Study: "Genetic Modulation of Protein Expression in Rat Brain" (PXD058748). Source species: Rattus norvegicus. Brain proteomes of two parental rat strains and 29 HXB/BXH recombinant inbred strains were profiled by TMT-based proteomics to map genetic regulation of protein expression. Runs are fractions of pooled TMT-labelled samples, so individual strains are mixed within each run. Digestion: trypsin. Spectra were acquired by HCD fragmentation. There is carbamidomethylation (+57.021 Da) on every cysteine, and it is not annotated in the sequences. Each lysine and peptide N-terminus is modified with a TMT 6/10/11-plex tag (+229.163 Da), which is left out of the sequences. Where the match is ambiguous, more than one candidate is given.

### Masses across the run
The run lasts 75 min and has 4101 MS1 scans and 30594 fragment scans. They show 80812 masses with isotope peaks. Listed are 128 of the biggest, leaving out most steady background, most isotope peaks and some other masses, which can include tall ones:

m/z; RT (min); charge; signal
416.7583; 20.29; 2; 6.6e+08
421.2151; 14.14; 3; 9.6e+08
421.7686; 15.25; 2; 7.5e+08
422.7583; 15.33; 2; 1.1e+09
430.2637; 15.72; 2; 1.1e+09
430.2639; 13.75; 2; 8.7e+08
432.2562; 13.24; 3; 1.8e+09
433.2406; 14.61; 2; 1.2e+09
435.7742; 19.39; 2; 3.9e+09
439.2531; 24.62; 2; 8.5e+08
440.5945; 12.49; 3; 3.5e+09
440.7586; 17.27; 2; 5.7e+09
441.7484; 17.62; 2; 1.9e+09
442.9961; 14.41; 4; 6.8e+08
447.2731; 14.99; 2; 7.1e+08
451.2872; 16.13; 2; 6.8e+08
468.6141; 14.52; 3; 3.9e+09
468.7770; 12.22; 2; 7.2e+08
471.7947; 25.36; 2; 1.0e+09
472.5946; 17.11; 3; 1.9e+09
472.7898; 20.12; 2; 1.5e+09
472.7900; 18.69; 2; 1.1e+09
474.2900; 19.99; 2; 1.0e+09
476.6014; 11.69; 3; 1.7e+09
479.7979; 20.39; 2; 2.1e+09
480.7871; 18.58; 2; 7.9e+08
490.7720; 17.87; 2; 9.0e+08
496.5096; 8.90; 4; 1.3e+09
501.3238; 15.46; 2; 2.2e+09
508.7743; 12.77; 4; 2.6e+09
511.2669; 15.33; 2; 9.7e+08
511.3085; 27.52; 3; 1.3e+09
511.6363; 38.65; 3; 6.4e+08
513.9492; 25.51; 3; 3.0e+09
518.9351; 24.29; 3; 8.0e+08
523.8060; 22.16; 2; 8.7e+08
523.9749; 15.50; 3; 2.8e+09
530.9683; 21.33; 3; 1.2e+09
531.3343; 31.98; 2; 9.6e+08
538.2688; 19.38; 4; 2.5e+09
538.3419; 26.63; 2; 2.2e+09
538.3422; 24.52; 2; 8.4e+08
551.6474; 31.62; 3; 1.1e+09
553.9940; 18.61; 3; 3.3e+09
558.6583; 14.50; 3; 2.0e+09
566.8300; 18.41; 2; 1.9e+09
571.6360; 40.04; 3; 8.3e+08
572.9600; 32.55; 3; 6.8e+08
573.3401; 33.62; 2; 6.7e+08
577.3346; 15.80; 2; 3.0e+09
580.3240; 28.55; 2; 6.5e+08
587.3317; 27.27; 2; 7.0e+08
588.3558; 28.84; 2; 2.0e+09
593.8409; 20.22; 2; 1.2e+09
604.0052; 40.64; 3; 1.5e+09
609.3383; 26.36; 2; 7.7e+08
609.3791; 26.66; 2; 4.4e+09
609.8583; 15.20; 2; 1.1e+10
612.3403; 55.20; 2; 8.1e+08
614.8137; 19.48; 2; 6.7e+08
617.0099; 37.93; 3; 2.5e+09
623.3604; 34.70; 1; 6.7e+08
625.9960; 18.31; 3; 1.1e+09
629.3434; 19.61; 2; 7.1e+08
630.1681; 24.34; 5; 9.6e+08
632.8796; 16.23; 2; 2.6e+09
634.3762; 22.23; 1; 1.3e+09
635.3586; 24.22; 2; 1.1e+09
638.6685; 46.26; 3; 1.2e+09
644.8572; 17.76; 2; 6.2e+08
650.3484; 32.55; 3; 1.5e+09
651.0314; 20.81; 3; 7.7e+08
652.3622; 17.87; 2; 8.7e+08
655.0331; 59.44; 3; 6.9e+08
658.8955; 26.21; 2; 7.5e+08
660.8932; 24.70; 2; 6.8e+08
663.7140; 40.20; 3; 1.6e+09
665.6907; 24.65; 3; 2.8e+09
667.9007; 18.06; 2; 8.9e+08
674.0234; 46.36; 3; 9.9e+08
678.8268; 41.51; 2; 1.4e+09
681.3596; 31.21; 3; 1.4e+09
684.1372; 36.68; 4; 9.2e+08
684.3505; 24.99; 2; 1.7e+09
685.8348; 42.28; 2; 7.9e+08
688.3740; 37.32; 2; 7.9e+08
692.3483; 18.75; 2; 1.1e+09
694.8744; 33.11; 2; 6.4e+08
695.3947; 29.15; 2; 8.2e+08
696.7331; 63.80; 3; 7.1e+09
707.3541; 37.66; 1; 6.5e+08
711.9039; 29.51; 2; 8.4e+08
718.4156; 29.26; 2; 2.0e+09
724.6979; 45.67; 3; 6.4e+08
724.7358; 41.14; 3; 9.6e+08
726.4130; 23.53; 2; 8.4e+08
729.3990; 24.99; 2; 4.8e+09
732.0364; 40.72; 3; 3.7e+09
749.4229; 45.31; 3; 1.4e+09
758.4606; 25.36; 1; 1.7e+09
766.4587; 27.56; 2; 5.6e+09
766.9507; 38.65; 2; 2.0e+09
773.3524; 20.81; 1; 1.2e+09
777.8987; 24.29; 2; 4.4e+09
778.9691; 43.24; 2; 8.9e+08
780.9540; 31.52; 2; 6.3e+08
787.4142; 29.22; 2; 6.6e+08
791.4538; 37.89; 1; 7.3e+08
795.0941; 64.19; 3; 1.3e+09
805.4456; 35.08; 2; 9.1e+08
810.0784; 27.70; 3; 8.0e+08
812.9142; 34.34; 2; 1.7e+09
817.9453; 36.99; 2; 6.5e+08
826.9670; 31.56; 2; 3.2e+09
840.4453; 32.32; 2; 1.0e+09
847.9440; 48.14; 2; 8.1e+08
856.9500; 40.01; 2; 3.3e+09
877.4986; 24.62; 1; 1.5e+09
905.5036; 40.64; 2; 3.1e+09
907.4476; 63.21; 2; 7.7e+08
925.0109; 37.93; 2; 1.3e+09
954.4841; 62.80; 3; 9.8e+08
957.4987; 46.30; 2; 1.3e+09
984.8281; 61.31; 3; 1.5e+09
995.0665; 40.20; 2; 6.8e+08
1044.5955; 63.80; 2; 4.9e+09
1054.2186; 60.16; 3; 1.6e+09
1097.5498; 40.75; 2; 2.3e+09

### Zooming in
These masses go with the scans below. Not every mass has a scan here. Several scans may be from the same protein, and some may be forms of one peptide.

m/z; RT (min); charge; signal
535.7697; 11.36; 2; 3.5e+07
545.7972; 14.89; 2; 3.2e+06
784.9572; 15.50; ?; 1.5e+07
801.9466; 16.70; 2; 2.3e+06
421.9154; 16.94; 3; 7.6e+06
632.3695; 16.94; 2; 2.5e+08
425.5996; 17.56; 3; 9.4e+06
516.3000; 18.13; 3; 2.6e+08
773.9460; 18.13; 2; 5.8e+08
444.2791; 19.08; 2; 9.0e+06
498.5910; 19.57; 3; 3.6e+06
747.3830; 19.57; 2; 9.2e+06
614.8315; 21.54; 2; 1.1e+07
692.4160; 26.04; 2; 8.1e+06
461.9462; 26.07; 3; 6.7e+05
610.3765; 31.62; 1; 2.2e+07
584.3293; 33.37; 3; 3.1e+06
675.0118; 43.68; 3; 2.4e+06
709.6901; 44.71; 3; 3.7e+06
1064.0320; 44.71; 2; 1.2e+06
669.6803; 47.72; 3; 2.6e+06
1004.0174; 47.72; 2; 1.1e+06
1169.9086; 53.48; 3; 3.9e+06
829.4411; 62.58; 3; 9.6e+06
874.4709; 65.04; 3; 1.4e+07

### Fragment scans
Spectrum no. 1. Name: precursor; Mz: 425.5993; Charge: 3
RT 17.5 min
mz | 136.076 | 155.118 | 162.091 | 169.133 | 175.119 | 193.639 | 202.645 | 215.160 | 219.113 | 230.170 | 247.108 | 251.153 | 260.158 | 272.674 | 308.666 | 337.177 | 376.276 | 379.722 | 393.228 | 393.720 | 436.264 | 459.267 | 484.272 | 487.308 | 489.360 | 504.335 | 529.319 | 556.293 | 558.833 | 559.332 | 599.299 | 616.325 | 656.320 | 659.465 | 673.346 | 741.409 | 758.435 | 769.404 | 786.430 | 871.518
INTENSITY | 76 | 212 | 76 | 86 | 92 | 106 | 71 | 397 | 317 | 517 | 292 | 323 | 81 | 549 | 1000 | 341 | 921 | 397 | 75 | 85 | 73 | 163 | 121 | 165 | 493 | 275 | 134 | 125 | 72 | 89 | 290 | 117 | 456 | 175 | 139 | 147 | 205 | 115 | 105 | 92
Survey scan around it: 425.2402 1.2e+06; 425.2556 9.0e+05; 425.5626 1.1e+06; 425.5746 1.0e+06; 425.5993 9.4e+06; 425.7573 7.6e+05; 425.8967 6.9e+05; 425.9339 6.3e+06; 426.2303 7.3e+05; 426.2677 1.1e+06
Peak identities: {"y1": 376.276, "y2": 489.360, "y4": 659.465, "b1^2": 193.639, "b2^2": 251.153, "b3": 616.325, "b3^2": 308.666, "b4": 673.346, "b4^2": 337.177, "b5": 786.430, "b5^2": 393.720, "b2-17": 484.272, "b3-17": 599.299, "b4-17": 656.320, "b5-17": 769.404, "a5": 758.435, "tag ion": 230.170}
Sequences that fit:
1) RDDGIIK, probability 99%
From: Lipid droplet-associated hydrolase (Ldah, Q5HZX7)

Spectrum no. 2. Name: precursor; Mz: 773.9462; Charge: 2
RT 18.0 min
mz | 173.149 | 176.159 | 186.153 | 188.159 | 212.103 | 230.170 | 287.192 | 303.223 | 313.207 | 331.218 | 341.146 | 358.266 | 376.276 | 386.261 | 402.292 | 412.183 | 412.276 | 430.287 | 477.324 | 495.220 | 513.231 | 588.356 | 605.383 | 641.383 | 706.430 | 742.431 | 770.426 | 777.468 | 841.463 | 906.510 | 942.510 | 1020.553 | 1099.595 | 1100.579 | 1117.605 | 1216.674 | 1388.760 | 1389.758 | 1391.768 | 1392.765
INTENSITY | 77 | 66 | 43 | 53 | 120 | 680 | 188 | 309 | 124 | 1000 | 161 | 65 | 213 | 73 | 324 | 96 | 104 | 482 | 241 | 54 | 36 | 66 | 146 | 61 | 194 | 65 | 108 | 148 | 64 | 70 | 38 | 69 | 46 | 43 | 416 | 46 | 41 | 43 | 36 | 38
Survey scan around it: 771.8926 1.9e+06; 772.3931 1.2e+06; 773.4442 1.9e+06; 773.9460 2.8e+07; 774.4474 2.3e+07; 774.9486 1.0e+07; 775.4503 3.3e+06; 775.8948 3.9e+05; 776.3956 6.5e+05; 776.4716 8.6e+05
Peak identities: {"y1": 376.276, "y2": 477.324, "y3": 605.383, "y4": 706.430, "y5": 777.468, "y6": 906.510, "y7": 1020.553, "y8": 1117.605, "y9": 1216.674, "b1": 331.218, "b2": 430.287, "b4": 641.383, "b5": 770.426, "b6": 841.463, "b7": 942.510, "y1-18": 358.266, "y3-17": 588.356, "y8-18": 1099.595, "y8-17": 1100.579, "b2-18": 412.276, "a1": 303.223, "a2": 402.292, "a5": 742.431, "int(PN)": 212.103, "int(PNE)": 341.146, "int(PNEA)": 412.183, "int(PNEAT)": 513.231, "tag ion": 230.170}
Sequences that fit:
1) TVPNEATQTK, probability 99%
From: Neural cell adhesion molecule 1 (Ncam1, P13596)

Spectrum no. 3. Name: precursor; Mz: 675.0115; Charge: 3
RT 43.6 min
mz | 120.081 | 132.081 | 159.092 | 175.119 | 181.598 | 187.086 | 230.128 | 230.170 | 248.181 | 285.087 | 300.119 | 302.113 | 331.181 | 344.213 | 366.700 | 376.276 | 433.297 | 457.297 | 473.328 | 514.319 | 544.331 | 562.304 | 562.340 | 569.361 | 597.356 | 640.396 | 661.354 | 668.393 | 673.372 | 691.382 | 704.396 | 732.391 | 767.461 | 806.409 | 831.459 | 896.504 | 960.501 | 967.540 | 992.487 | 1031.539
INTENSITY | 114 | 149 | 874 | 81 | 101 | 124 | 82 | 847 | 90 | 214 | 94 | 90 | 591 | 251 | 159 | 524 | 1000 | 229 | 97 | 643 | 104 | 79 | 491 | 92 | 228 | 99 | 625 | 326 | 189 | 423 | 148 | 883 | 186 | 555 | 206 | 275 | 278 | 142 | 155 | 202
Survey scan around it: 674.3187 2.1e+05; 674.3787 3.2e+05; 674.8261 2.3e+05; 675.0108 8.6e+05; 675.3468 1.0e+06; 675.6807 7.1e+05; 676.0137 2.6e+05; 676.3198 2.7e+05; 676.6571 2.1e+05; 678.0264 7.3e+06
Peak identities: {"y1": 376.276, "y2": 433.297, "y3": 562.340, "y4": 691.382, "y5": 806.409, "y6": 992.487, "b1": 344.213, "b2": 457.297, "b3": 514.319, "b4": 661.354, "b5": 732.391, "b6": 831.459, "b7": 960.501, "b8": 1031.539, "y3-18": 544.331, "y4-18": 673.372, "b4-64": 597.356, "b5-64": 668.393, "b6-64": 767.461, "b7-64": 896.504, "b8-64": 967.540, "a5": 704.396, "int(WD)": 302.113, "immonium W": 159.092, "tag ion": 230.170}
Sequences that fit:
1) NLGM[Oxidation]AVEAWDEEGK, probability 99%
From: Acetoacetyl-CoA synthetase (Aacs, Q9JMI1)

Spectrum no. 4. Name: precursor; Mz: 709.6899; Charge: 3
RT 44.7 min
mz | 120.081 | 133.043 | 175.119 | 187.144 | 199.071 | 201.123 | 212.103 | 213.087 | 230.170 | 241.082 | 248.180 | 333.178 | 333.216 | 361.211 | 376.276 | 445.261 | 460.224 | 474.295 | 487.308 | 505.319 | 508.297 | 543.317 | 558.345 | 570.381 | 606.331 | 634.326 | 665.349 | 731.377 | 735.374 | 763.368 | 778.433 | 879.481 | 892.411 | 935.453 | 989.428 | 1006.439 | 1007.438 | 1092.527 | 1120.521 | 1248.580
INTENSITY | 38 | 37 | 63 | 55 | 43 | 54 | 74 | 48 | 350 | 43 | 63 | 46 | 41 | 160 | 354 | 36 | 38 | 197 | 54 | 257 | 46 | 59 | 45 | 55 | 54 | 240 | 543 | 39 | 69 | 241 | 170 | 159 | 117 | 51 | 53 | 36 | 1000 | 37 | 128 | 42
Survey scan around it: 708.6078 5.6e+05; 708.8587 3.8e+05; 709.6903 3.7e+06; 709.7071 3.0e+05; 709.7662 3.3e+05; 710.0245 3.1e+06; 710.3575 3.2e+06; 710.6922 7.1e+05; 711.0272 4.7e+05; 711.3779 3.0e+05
Peak identities: {"y1": 376.276, "y2": 505.319, "y3": 665.349, "y3^2": 333.178, "y4": 778.433, "y5": 879.481, "b1": 361.211, "b2": 474.295, "b3": 634.326, "b4": 763.368, "b5": 892.411, "b6": 1007.438, "b7": 1120.521, "b8": 1248.580, "y2-18": 487.308, "b6-18": 989.428, "a1": 333.216, "a3": 606.331, "a4": 735.374, "a7": 1092.527, "immonium C(cam)": 133.043, "tag ion": 230.170}
Sequences that fit:
1) MLCEEDLQTLCEK, probability 99%
From: Zinc fingers and homeoboxes protein 3 (Zhx3, Q80Z36)

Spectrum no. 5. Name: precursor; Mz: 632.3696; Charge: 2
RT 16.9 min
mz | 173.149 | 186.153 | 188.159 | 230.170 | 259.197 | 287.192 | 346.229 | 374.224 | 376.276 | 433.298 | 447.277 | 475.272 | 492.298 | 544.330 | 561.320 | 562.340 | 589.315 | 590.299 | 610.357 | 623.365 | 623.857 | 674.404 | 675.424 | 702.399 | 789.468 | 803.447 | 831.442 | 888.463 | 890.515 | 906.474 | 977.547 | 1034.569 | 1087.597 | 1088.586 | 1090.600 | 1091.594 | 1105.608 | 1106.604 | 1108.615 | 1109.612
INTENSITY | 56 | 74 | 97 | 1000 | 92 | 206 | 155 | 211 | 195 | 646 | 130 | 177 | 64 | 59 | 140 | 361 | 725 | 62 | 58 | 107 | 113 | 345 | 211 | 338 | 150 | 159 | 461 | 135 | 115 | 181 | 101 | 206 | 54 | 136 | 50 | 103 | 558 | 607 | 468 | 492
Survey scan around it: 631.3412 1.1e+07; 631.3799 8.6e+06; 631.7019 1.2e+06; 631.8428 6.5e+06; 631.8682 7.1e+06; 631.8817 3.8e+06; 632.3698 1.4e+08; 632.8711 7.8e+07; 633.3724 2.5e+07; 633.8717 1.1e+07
Peak identities: {"y1": 376.276, "y2": 433.298, "y3": 562.340, "y4": 675.424, "y5": 789.468, "y6": 890.515, "y7": 977.547, "b1": 287.192, "b2": 374.224, "b3": 475.272, "b4": 589.315, "b5": 702.399, "b6": 831.442, "b7": 888.463, "y3-18": 544.330, "a1": 259.197, "a2": 346.229, "a3": 447.277, "a4": 561.320, "a5": 674.404, "a6": 803.447, "prec-18^2": 623.365, "prec-17^2": 623.857, "tag ion": 230.170}
Sequences that fit:
1) GSTNLEGK, probability 99%
From: Auxilin (Dnajc6, A0A0G2JY26)

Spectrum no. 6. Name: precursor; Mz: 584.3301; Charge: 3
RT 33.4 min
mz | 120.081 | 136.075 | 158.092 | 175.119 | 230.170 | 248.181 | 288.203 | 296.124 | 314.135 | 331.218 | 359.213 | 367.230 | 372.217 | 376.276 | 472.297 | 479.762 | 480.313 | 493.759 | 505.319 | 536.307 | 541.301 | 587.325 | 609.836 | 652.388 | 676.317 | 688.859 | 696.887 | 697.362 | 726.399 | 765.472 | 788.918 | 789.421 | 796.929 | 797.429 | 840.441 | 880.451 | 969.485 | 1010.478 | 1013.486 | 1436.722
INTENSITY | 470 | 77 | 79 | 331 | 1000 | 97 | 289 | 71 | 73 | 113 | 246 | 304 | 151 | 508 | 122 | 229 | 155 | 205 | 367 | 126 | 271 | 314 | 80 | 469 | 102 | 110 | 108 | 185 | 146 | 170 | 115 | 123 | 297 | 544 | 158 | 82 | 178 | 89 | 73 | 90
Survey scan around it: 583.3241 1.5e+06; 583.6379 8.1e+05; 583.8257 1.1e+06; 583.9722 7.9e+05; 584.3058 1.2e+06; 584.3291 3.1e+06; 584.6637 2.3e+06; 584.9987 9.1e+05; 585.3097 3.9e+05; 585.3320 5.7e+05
Peak identities: {"y1": 376.276, "y2": 505.319, "y3": 652.388, "y4": 765.472, "y9^2": 696.887, "b1": 359.213, "b2": 472.297, "b3": 587.325, "b4^2": 372.217, "b6^2": 493.759, "b4-17": 726.399, "b5-17": 840.441, "b6-17": 969.485, "b7-18^2": 541.301, "a1": 331.218, "immonium F": 120.081, "tag ion": 230.170}
Sequences that fit:
1) ELDRNELFEK, probability 99%
From: Dynamin-like GTPase OPA1, mitochondrial (Opa1, Q2TA68)

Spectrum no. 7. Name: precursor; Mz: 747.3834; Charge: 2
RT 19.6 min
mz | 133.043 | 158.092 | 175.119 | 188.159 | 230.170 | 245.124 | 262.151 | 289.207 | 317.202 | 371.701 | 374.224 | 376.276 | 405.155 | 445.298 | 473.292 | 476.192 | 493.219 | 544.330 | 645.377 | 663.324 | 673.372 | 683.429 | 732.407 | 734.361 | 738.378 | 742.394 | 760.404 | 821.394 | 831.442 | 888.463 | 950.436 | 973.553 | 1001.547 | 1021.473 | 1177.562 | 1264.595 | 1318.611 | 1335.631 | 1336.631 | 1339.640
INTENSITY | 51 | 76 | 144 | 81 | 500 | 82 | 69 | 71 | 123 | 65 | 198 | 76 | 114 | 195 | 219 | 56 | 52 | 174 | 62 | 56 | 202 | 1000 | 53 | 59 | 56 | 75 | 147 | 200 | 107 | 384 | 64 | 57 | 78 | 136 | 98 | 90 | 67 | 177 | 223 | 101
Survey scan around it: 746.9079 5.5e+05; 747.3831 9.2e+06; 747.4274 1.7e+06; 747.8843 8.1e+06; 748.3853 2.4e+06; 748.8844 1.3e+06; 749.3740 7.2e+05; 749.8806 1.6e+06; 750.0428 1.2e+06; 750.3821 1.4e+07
Peak identities: {"y1": 175.119, "y2": 262.151, "y4": 493.219, "y6": 663.324, "y7": 734.361, "y8": 821.394, "y9": 950.436, "y10": 1021.473, "y12": 1177.562, "b1": 317.202, "b2": 374.224, "b3": 473.292, "b4": 544.330, "b5": 673.372, "b6": 760.404, "b7": 831.442, "b8": 888.463, "b9": 1001.547, "y1-17": 158.092, "y2-17": 245.124, "y3-17": 405.155, "y4-17": 476.192, "b6-18": 742.394, "a1": 289.207, "a3": 445.298, "a5": 645.377, "a6": 732.407, "a9": 973.553, "prec-18^2": 738.378, "immonium C(cam)": 133.043, "tag ion": 230.170}
Sequences that fit:
1) SGVAESAGLACSR, probability 99%
From: Auxilin (Dnajc6, A0A0G2JY26)

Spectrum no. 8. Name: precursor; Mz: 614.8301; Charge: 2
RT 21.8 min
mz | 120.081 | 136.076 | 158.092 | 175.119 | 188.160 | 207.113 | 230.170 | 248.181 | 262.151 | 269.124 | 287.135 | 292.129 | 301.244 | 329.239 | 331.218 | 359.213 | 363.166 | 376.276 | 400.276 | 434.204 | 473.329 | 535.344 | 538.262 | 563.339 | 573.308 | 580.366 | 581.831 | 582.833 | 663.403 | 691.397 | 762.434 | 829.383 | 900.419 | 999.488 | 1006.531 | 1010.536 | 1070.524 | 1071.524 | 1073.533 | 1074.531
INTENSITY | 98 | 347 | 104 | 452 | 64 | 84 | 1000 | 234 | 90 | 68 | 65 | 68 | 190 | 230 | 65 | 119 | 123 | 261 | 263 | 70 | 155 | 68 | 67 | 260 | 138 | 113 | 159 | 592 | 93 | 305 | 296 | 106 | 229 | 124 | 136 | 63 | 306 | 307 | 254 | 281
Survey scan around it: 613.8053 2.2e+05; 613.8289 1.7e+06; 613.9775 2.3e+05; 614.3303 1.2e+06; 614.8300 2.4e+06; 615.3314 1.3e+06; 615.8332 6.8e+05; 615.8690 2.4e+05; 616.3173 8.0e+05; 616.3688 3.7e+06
Peak identities: {"y1": 175.119, "y4": 538.262, "y6": 829.383, "y7": 900.419, "b1": 329.239, "b2": 400.276, "b3": 563.339, "b4": 691.397, "b5": 762.434, "y1-17": 158.092, "y2-17": 287.135, "a1": 301.244, "a3": 535.344, "a4": 663.403, "int(AYQ)": 363.166, "int(AYQA)": 434.204, "immonium Y": 136.076, "tag ion": 230.170}
Sequences that fit:
1) VAYQAYER, probability 99%
From: Transmembrane and coiled-coil domain family 3 (Tmcc3, A0ABK0LNJ4)

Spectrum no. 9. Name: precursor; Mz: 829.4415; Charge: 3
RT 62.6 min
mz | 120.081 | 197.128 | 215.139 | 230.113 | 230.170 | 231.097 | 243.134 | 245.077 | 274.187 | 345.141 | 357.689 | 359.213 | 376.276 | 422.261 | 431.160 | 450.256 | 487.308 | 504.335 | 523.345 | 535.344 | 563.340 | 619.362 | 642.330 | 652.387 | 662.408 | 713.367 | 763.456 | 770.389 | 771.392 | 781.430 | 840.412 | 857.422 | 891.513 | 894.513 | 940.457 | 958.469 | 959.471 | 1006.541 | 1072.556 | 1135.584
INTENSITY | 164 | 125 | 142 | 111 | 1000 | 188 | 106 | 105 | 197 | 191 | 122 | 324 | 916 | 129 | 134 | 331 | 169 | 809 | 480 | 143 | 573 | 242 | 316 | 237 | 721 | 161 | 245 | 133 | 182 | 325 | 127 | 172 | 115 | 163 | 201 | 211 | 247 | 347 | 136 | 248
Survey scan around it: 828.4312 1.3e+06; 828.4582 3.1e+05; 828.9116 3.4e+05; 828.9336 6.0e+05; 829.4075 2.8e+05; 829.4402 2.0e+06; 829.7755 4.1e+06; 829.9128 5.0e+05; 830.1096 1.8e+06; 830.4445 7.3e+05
Peak identities: {"y1": 376.276, "y2": 523.345, "y3": 652.387, "y4": 781.430, "y5": 894.513, "b2": 450.256, "b3": 563.340, "b4": 662.408, "b5": 763.456, "b6": 891.513, "b7": 1006.541, "b8": 1135.584, "a2": 422.261, "a3": 535.344, "int(TL-18)": 197.128, "int(TL)": 215.139, "int(TQ)": 230.113, "int(EL)": 243.134, "int(DE)": 245.077, "int(TQD)": 345.141, "immonium F": 120.081, "tag ion": 230.170}
Sequences that fit:
1) GYLVTQDELDQTLEEFK, probability 99%
From: DNA-directed RNA polymerases I, II, and III subunit RPABC1 (Polr2e, B0BNE2)

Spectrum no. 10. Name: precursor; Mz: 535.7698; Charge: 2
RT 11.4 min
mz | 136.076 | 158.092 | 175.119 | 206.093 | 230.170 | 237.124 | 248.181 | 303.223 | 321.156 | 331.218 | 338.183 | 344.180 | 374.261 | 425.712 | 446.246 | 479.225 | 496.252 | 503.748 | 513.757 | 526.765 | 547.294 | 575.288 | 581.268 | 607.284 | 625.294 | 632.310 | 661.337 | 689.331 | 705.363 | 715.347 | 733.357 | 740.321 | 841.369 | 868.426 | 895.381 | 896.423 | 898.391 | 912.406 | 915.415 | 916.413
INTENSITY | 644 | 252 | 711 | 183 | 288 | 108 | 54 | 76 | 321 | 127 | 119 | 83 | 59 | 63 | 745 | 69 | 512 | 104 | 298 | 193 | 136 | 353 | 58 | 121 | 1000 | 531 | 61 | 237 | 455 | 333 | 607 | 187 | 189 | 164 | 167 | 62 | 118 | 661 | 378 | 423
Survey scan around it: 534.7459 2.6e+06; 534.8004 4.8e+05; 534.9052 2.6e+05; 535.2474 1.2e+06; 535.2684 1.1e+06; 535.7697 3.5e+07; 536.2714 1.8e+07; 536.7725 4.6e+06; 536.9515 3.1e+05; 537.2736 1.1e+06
Peak identities: {"y1": 175.119, "y2": 338.183, "y4": 496.252, "y5": 625.294, "y6": 740.321, "b1": 331.218, "b2": 446.246, "b3": 575.288, "b4": 632.310, "b5": 733.357, "b6": 896.423, "y1-17": 158.092, "y2-17": 321.156, "y4-17": 479.225, "y5-18": 607.284, "b5-18": 715.347, "a1": 303.223, "a3": 547.294, "a5": 705.363, "a6": 868.426, "prec-18^2": 526.765, "immonium Y": 136.076, "tag ion": 230.170}
Sequences that fit:
1) TDEGTYR, probability 99%
From: Neural cell adhesion molecule 1 (Ncam1, P13596)

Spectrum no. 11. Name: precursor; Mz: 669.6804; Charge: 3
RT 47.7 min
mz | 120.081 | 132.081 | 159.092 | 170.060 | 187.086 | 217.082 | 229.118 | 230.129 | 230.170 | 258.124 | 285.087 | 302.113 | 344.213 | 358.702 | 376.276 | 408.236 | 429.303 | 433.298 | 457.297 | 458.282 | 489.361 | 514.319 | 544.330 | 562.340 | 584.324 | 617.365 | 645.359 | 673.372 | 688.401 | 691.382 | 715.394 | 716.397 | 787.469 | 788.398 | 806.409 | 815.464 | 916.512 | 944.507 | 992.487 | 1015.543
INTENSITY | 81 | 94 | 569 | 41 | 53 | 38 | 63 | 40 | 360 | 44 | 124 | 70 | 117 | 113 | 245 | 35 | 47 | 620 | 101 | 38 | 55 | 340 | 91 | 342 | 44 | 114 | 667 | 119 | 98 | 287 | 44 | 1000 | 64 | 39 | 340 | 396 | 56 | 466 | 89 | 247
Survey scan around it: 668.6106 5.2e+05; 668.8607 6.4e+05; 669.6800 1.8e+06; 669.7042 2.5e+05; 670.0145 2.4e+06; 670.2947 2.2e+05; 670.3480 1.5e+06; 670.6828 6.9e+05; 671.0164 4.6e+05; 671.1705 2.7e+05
Relative to scan 3, the neutral mass is about 15.99 Da lighter. Shared peaks include that scan's b2, b3, y1, y2, y3, y4, y5 and y6. Moved by the same mass: that scan's b4 to 645.359, b5 to 716.397, b6 to 815.464, b7 to 944.507, b8 to 1015.543.
Peak identities: {"y1": 376.276, "y2": 433.298, "y3": 562.340, "y4": 691.382, "y5": 806.409, "y6": 992.487, "b1": 344.213, "b2": 457.297, "b3": 514.319, "b4": 645.359, "b5": 716.397, "b6": 815.464, "b7": 944.507, "b8": 1015.543, "y3-18": 544.330, "y4-18": 673.372, "y5-18": 788.398, "a2": 429.303, "a4": 617.365, "a5": 688.401, "a6": 787.469, "a7": 916.512, "int(VE)": 229.118, "int(AW-28)": 230.129, "int(AW)": 258.124, "int(WD)": 302.113, "immonium W": 159.092, "tag ion": 230.170}
Sequences that fit:
1) NLGMAVEAWDEEGK, probability 99%
From: Acetoacetyl-CoA synthetase (Aacs, Q9JMI1)

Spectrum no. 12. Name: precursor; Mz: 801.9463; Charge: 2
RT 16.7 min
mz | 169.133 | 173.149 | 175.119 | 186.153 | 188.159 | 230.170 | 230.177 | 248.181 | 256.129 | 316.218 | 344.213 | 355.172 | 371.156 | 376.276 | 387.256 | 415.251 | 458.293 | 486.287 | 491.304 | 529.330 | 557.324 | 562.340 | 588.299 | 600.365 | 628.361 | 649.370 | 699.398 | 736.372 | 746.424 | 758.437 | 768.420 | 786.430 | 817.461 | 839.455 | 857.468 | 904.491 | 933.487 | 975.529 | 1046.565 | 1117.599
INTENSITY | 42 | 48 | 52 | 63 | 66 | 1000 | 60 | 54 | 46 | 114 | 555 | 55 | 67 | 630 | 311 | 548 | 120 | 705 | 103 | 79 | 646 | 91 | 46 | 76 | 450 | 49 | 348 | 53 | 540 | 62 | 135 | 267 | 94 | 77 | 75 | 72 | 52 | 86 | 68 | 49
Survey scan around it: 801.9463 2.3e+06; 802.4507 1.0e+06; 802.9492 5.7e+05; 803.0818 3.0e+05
Peak identities: {"y1": 376.276, "y2": 491.304, "y3": 562.340, "y4": 649.370, "y5": 746.424, "y6": 817.461, "y7": 904.491, "y8": 975.529, "y9": 1046.565, "y10": 1117.599, "b1": 344.213, "b2": 415.251, "b3": 486.287, "b4": 557.324, "b5": 628.361, "b6": 699.398, "b7": 786.430, "b8": 857.468, "b7-18": 768.420, "b8-18": 839.455, "a1": 316.218, "a2": 387.256, "a3": 458.293, "a4": 529.330, "a5": 600.365, "a7": 758.437, "int(SAP)": 256.129, "int(PSAD)": 371.156, "tag ion": 230.170}
Sequences that fit:
1) NAAAAASAPSADK, probability 99%
From: Large ribosomal subunit protein mL53 (Mrpl53, B2RYW4)

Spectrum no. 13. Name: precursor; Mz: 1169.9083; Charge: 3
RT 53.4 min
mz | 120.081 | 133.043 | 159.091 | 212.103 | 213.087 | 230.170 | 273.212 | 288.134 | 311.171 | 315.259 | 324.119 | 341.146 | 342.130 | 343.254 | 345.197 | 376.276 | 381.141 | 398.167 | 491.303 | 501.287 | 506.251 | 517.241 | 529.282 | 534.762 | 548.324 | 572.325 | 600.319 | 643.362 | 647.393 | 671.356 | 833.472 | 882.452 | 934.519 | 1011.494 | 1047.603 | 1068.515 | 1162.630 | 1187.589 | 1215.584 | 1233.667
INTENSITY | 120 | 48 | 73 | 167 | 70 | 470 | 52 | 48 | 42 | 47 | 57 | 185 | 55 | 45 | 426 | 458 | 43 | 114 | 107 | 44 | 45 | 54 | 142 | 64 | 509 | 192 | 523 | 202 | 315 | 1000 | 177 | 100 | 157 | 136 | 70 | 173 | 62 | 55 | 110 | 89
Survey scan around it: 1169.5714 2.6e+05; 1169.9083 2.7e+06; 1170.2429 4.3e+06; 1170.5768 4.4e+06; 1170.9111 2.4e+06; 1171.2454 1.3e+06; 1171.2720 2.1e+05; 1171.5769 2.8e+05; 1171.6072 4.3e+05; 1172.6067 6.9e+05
Peak identities: {"y1": 376.276, "y2": 491.303, "y3": 548.324, "y4": 647.393, "y5": 833.472, "y6": 934.519, "y7": 1047.603, "y8": 1162.630, "y9": 1233.667, "b1": 345.197, "b3": 529.282, "b4": 600.319, "b5": 671.356, "b7": 882.452, "b8": 1011.494, "b9": 1068.515, "b10": 1215.584, "a3": 501.287, "a4": 572.325, "a5": 643.362, "a10": 1187.589, "int(PN)": 212.103, "int(TW)": 288.134, "int(PNE)": 341.146, "int(PNEG)": 398.167, "immonium F": 120.081, "immonium C(cam)": 133.043, "immonium W": 159.091, "tag ion": 230.170}
Sequences that fit:
1) DPSAAPNEGFCSAGVQTEAGVADLTWVGDK, probability 99%
From: Methylosome protein WDR77 (Wdr77, Q4QR85)

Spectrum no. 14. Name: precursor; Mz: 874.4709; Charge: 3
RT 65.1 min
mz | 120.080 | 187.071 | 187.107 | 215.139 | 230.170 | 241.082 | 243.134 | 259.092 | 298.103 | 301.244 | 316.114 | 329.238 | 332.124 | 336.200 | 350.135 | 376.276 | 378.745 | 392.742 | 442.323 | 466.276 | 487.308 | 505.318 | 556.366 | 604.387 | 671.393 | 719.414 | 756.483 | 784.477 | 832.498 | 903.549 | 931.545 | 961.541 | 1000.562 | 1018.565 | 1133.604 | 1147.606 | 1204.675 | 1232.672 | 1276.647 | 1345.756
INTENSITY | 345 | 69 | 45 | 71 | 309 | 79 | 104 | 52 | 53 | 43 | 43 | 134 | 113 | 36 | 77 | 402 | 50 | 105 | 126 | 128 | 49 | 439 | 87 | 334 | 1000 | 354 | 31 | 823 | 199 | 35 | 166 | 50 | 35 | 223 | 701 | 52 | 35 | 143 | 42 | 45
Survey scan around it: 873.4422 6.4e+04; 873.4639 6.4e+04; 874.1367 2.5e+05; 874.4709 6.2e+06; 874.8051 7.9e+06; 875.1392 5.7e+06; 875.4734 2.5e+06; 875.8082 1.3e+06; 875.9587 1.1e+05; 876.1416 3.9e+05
Peak identities: {"y1": 376.276, "y2": 505.318, "y3": 604.387, "y4": 719.414, "y5": 832.498, "y6": 961.541, "y8": 1147.606, "y9": 1276.647, "b1": 329.238, "b2": 442.323, "b3": 556.366, "b4": 671.393, "b5": 784.477, "b6": 931.545, "b8": 1133.604, "b9": 1232.672, "b10": 1345.756, "y2-18": 487.308, "b7-18": 1000.562, "a1": 301.244, "a5": 756.483, "a6": 903.549, "a9": 1204.675, "int(EG)": 187.071, "int(LE-28)": 215.139, "int(EE-18)": 241.082, "int(LE)": 243.134, "int(EE)": 259.092, "int(EEG-18)": 298.103, "int(EEG)": 316.114, "int(FSD-18)": 332.124, "int(FSD)": 350.135, "immonium F": 120.080, "tag ion": 230.170}
Sequences that fit:
1) VINDIFSDVLEEGELDVEK, probability 99%
From: Anillin, actin binding protein (Anln, A0A8I6AE50)

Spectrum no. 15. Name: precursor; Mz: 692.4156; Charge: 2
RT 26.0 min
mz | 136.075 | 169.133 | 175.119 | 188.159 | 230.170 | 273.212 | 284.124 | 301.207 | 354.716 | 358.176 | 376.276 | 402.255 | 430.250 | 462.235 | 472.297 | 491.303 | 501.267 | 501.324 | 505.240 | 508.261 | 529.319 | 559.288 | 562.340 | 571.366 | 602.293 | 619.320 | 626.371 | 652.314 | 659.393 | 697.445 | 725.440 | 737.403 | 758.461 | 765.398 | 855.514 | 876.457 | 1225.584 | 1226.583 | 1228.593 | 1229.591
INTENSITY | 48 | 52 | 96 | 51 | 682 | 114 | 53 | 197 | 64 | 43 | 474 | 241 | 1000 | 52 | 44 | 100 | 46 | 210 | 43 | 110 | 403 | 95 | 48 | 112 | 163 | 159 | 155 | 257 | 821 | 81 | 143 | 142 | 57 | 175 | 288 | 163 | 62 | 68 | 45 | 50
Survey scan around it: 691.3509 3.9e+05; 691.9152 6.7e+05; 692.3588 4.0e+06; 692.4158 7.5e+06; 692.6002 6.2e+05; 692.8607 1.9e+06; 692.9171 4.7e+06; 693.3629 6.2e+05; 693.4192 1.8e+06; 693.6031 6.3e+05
Peak identities: {"y1": 376.276, "y2": 491.303, "y3": 562.340, "y4": 659.393, "y5": 758.461, "y6": 855.514, "b1": 301.207, "b2": 430.250, "b3": 529.319, "b4": 626.371, "b5": 725.440, "a1": 273.212, "a2": 402.255, "a3": 501.324, "a5": 697.445, "int(PAD)": 284.124, "tag ion": 230.170}
Sequences that fit:
1) AEVPVPADK, probability 99%
From: Angel homolog 2 (Angel2, F1LT13)

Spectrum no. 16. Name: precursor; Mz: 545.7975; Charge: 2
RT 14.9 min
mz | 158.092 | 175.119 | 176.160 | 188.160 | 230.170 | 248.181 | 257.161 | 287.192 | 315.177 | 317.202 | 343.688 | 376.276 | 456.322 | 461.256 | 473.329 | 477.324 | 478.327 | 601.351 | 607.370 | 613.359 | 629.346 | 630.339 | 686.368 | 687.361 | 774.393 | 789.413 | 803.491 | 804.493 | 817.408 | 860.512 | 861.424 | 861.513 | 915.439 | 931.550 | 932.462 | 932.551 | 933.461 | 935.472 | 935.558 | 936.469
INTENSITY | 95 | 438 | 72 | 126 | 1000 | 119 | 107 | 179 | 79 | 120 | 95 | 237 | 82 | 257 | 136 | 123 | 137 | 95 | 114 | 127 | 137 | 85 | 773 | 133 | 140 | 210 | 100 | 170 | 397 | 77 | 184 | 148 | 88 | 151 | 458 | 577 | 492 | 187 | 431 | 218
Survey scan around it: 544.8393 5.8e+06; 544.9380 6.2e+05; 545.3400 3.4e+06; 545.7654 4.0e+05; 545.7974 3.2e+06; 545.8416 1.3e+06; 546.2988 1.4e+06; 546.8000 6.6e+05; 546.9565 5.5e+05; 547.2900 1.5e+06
Peak identities: {"y1": 175.119, "y6": 630.339, "y7": 687.361, "y8": 774.393, "b1": 317.202, "b3": 461.256, "b5": 629.346, "b6": 686.368, "b7": 817.408, "y1-17": 158.092, "y2-17": 257.161, "a5": 601.351, "a7": 789.413, "tag ion": 230.170}
Sequences that fit:
1) SSGPAGMVR, probability 99%
From: APC membrane recruitment protein 2 (Amer2, A0A0G2JWK6)

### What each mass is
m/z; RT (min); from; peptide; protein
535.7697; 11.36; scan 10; TDEGTYR; Ncam1
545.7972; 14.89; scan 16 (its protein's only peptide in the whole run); SSGPAGMVR; Amer2 (rests on one peptide)
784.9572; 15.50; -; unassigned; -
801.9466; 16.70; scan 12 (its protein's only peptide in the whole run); NAAAAASAPSADK; Mrpl53 (rests on one peptide)
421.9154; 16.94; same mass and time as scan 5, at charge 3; GSTNLEGK; Dnajc6
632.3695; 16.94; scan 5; GSTNLEGK; Dnajc6
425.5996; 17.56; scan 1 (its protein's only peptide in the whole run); RDDGIIK; Ldah (rests on one peptide)
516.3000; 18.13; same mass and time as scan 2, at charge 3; TVPNEATQTK; Ncam1
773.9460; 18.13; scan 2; TVPNEATQTK; Ncam1
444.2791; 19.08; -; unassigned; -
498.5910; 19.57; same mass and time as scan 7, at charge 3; SGVAESAGLACSR; Dnajc6
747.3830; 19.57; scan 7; SGVAESAGLACSR; Dnajc6
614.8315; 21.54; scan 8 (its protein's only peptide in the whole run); VAYQAYER; Tmcc3 (rests on one peptide)
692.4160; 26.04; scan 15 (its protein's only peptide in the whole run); AEVPVPADK; Angel2 (rests on one peptide)
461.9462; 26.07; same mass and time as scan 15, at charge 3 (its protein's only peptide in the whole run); AEVPVPADK; Angel2 (rests on one peptide)
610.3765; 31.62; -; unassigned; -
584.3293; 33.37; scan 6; ELDRNELFEK; Opa1
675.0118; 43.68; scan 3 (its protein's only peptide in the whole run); NLGM[Oxidation]AVEAWDEEGK; Aacs (rests on one peptide)
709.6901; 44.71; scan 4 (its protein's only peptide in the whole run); MLCEEDLQTLCEK; Zhx3 (rests on one peptide)
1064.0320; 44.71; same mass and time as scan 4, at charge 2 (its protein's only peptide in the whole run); MLCEEDLQTLCEK; Zhx3 (rests on one peptide)
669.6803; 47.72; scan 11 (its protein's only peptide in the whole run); NLGMAVEAWDEEGK; Aacs (rests on one peptide)
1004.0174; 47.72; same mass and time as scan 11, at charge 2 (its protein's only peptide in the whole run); NLGMAVEAWDEEGK; Aacs (rests on one peptide)
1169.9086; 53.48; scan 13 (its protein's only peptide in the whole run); DPSAAPNEGFCSAGVQTEAGVADLTWVGDK; Wdr77 (rests on one peptide)
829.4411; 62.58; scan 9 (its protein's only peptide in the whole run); GYLVTQDELDQTLEEFK; Polr2e (rests on one peptide)
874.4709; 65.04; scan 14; VINDIFSDVLEEGELDVEK; Anln

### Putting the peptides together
- Scans 2 and 10: 2 peptides of Neural cell adhesion molecule 1 (Ncam1, P13596). These scans cover residues 182-188 and 843-852 of its 858 residues.
- Scans 5 and 7: 2 peptides of Auxilin (Dnajc6, A0A0G2JY26). These scans cover residues 6-18 and 794-801 of its 938 residues.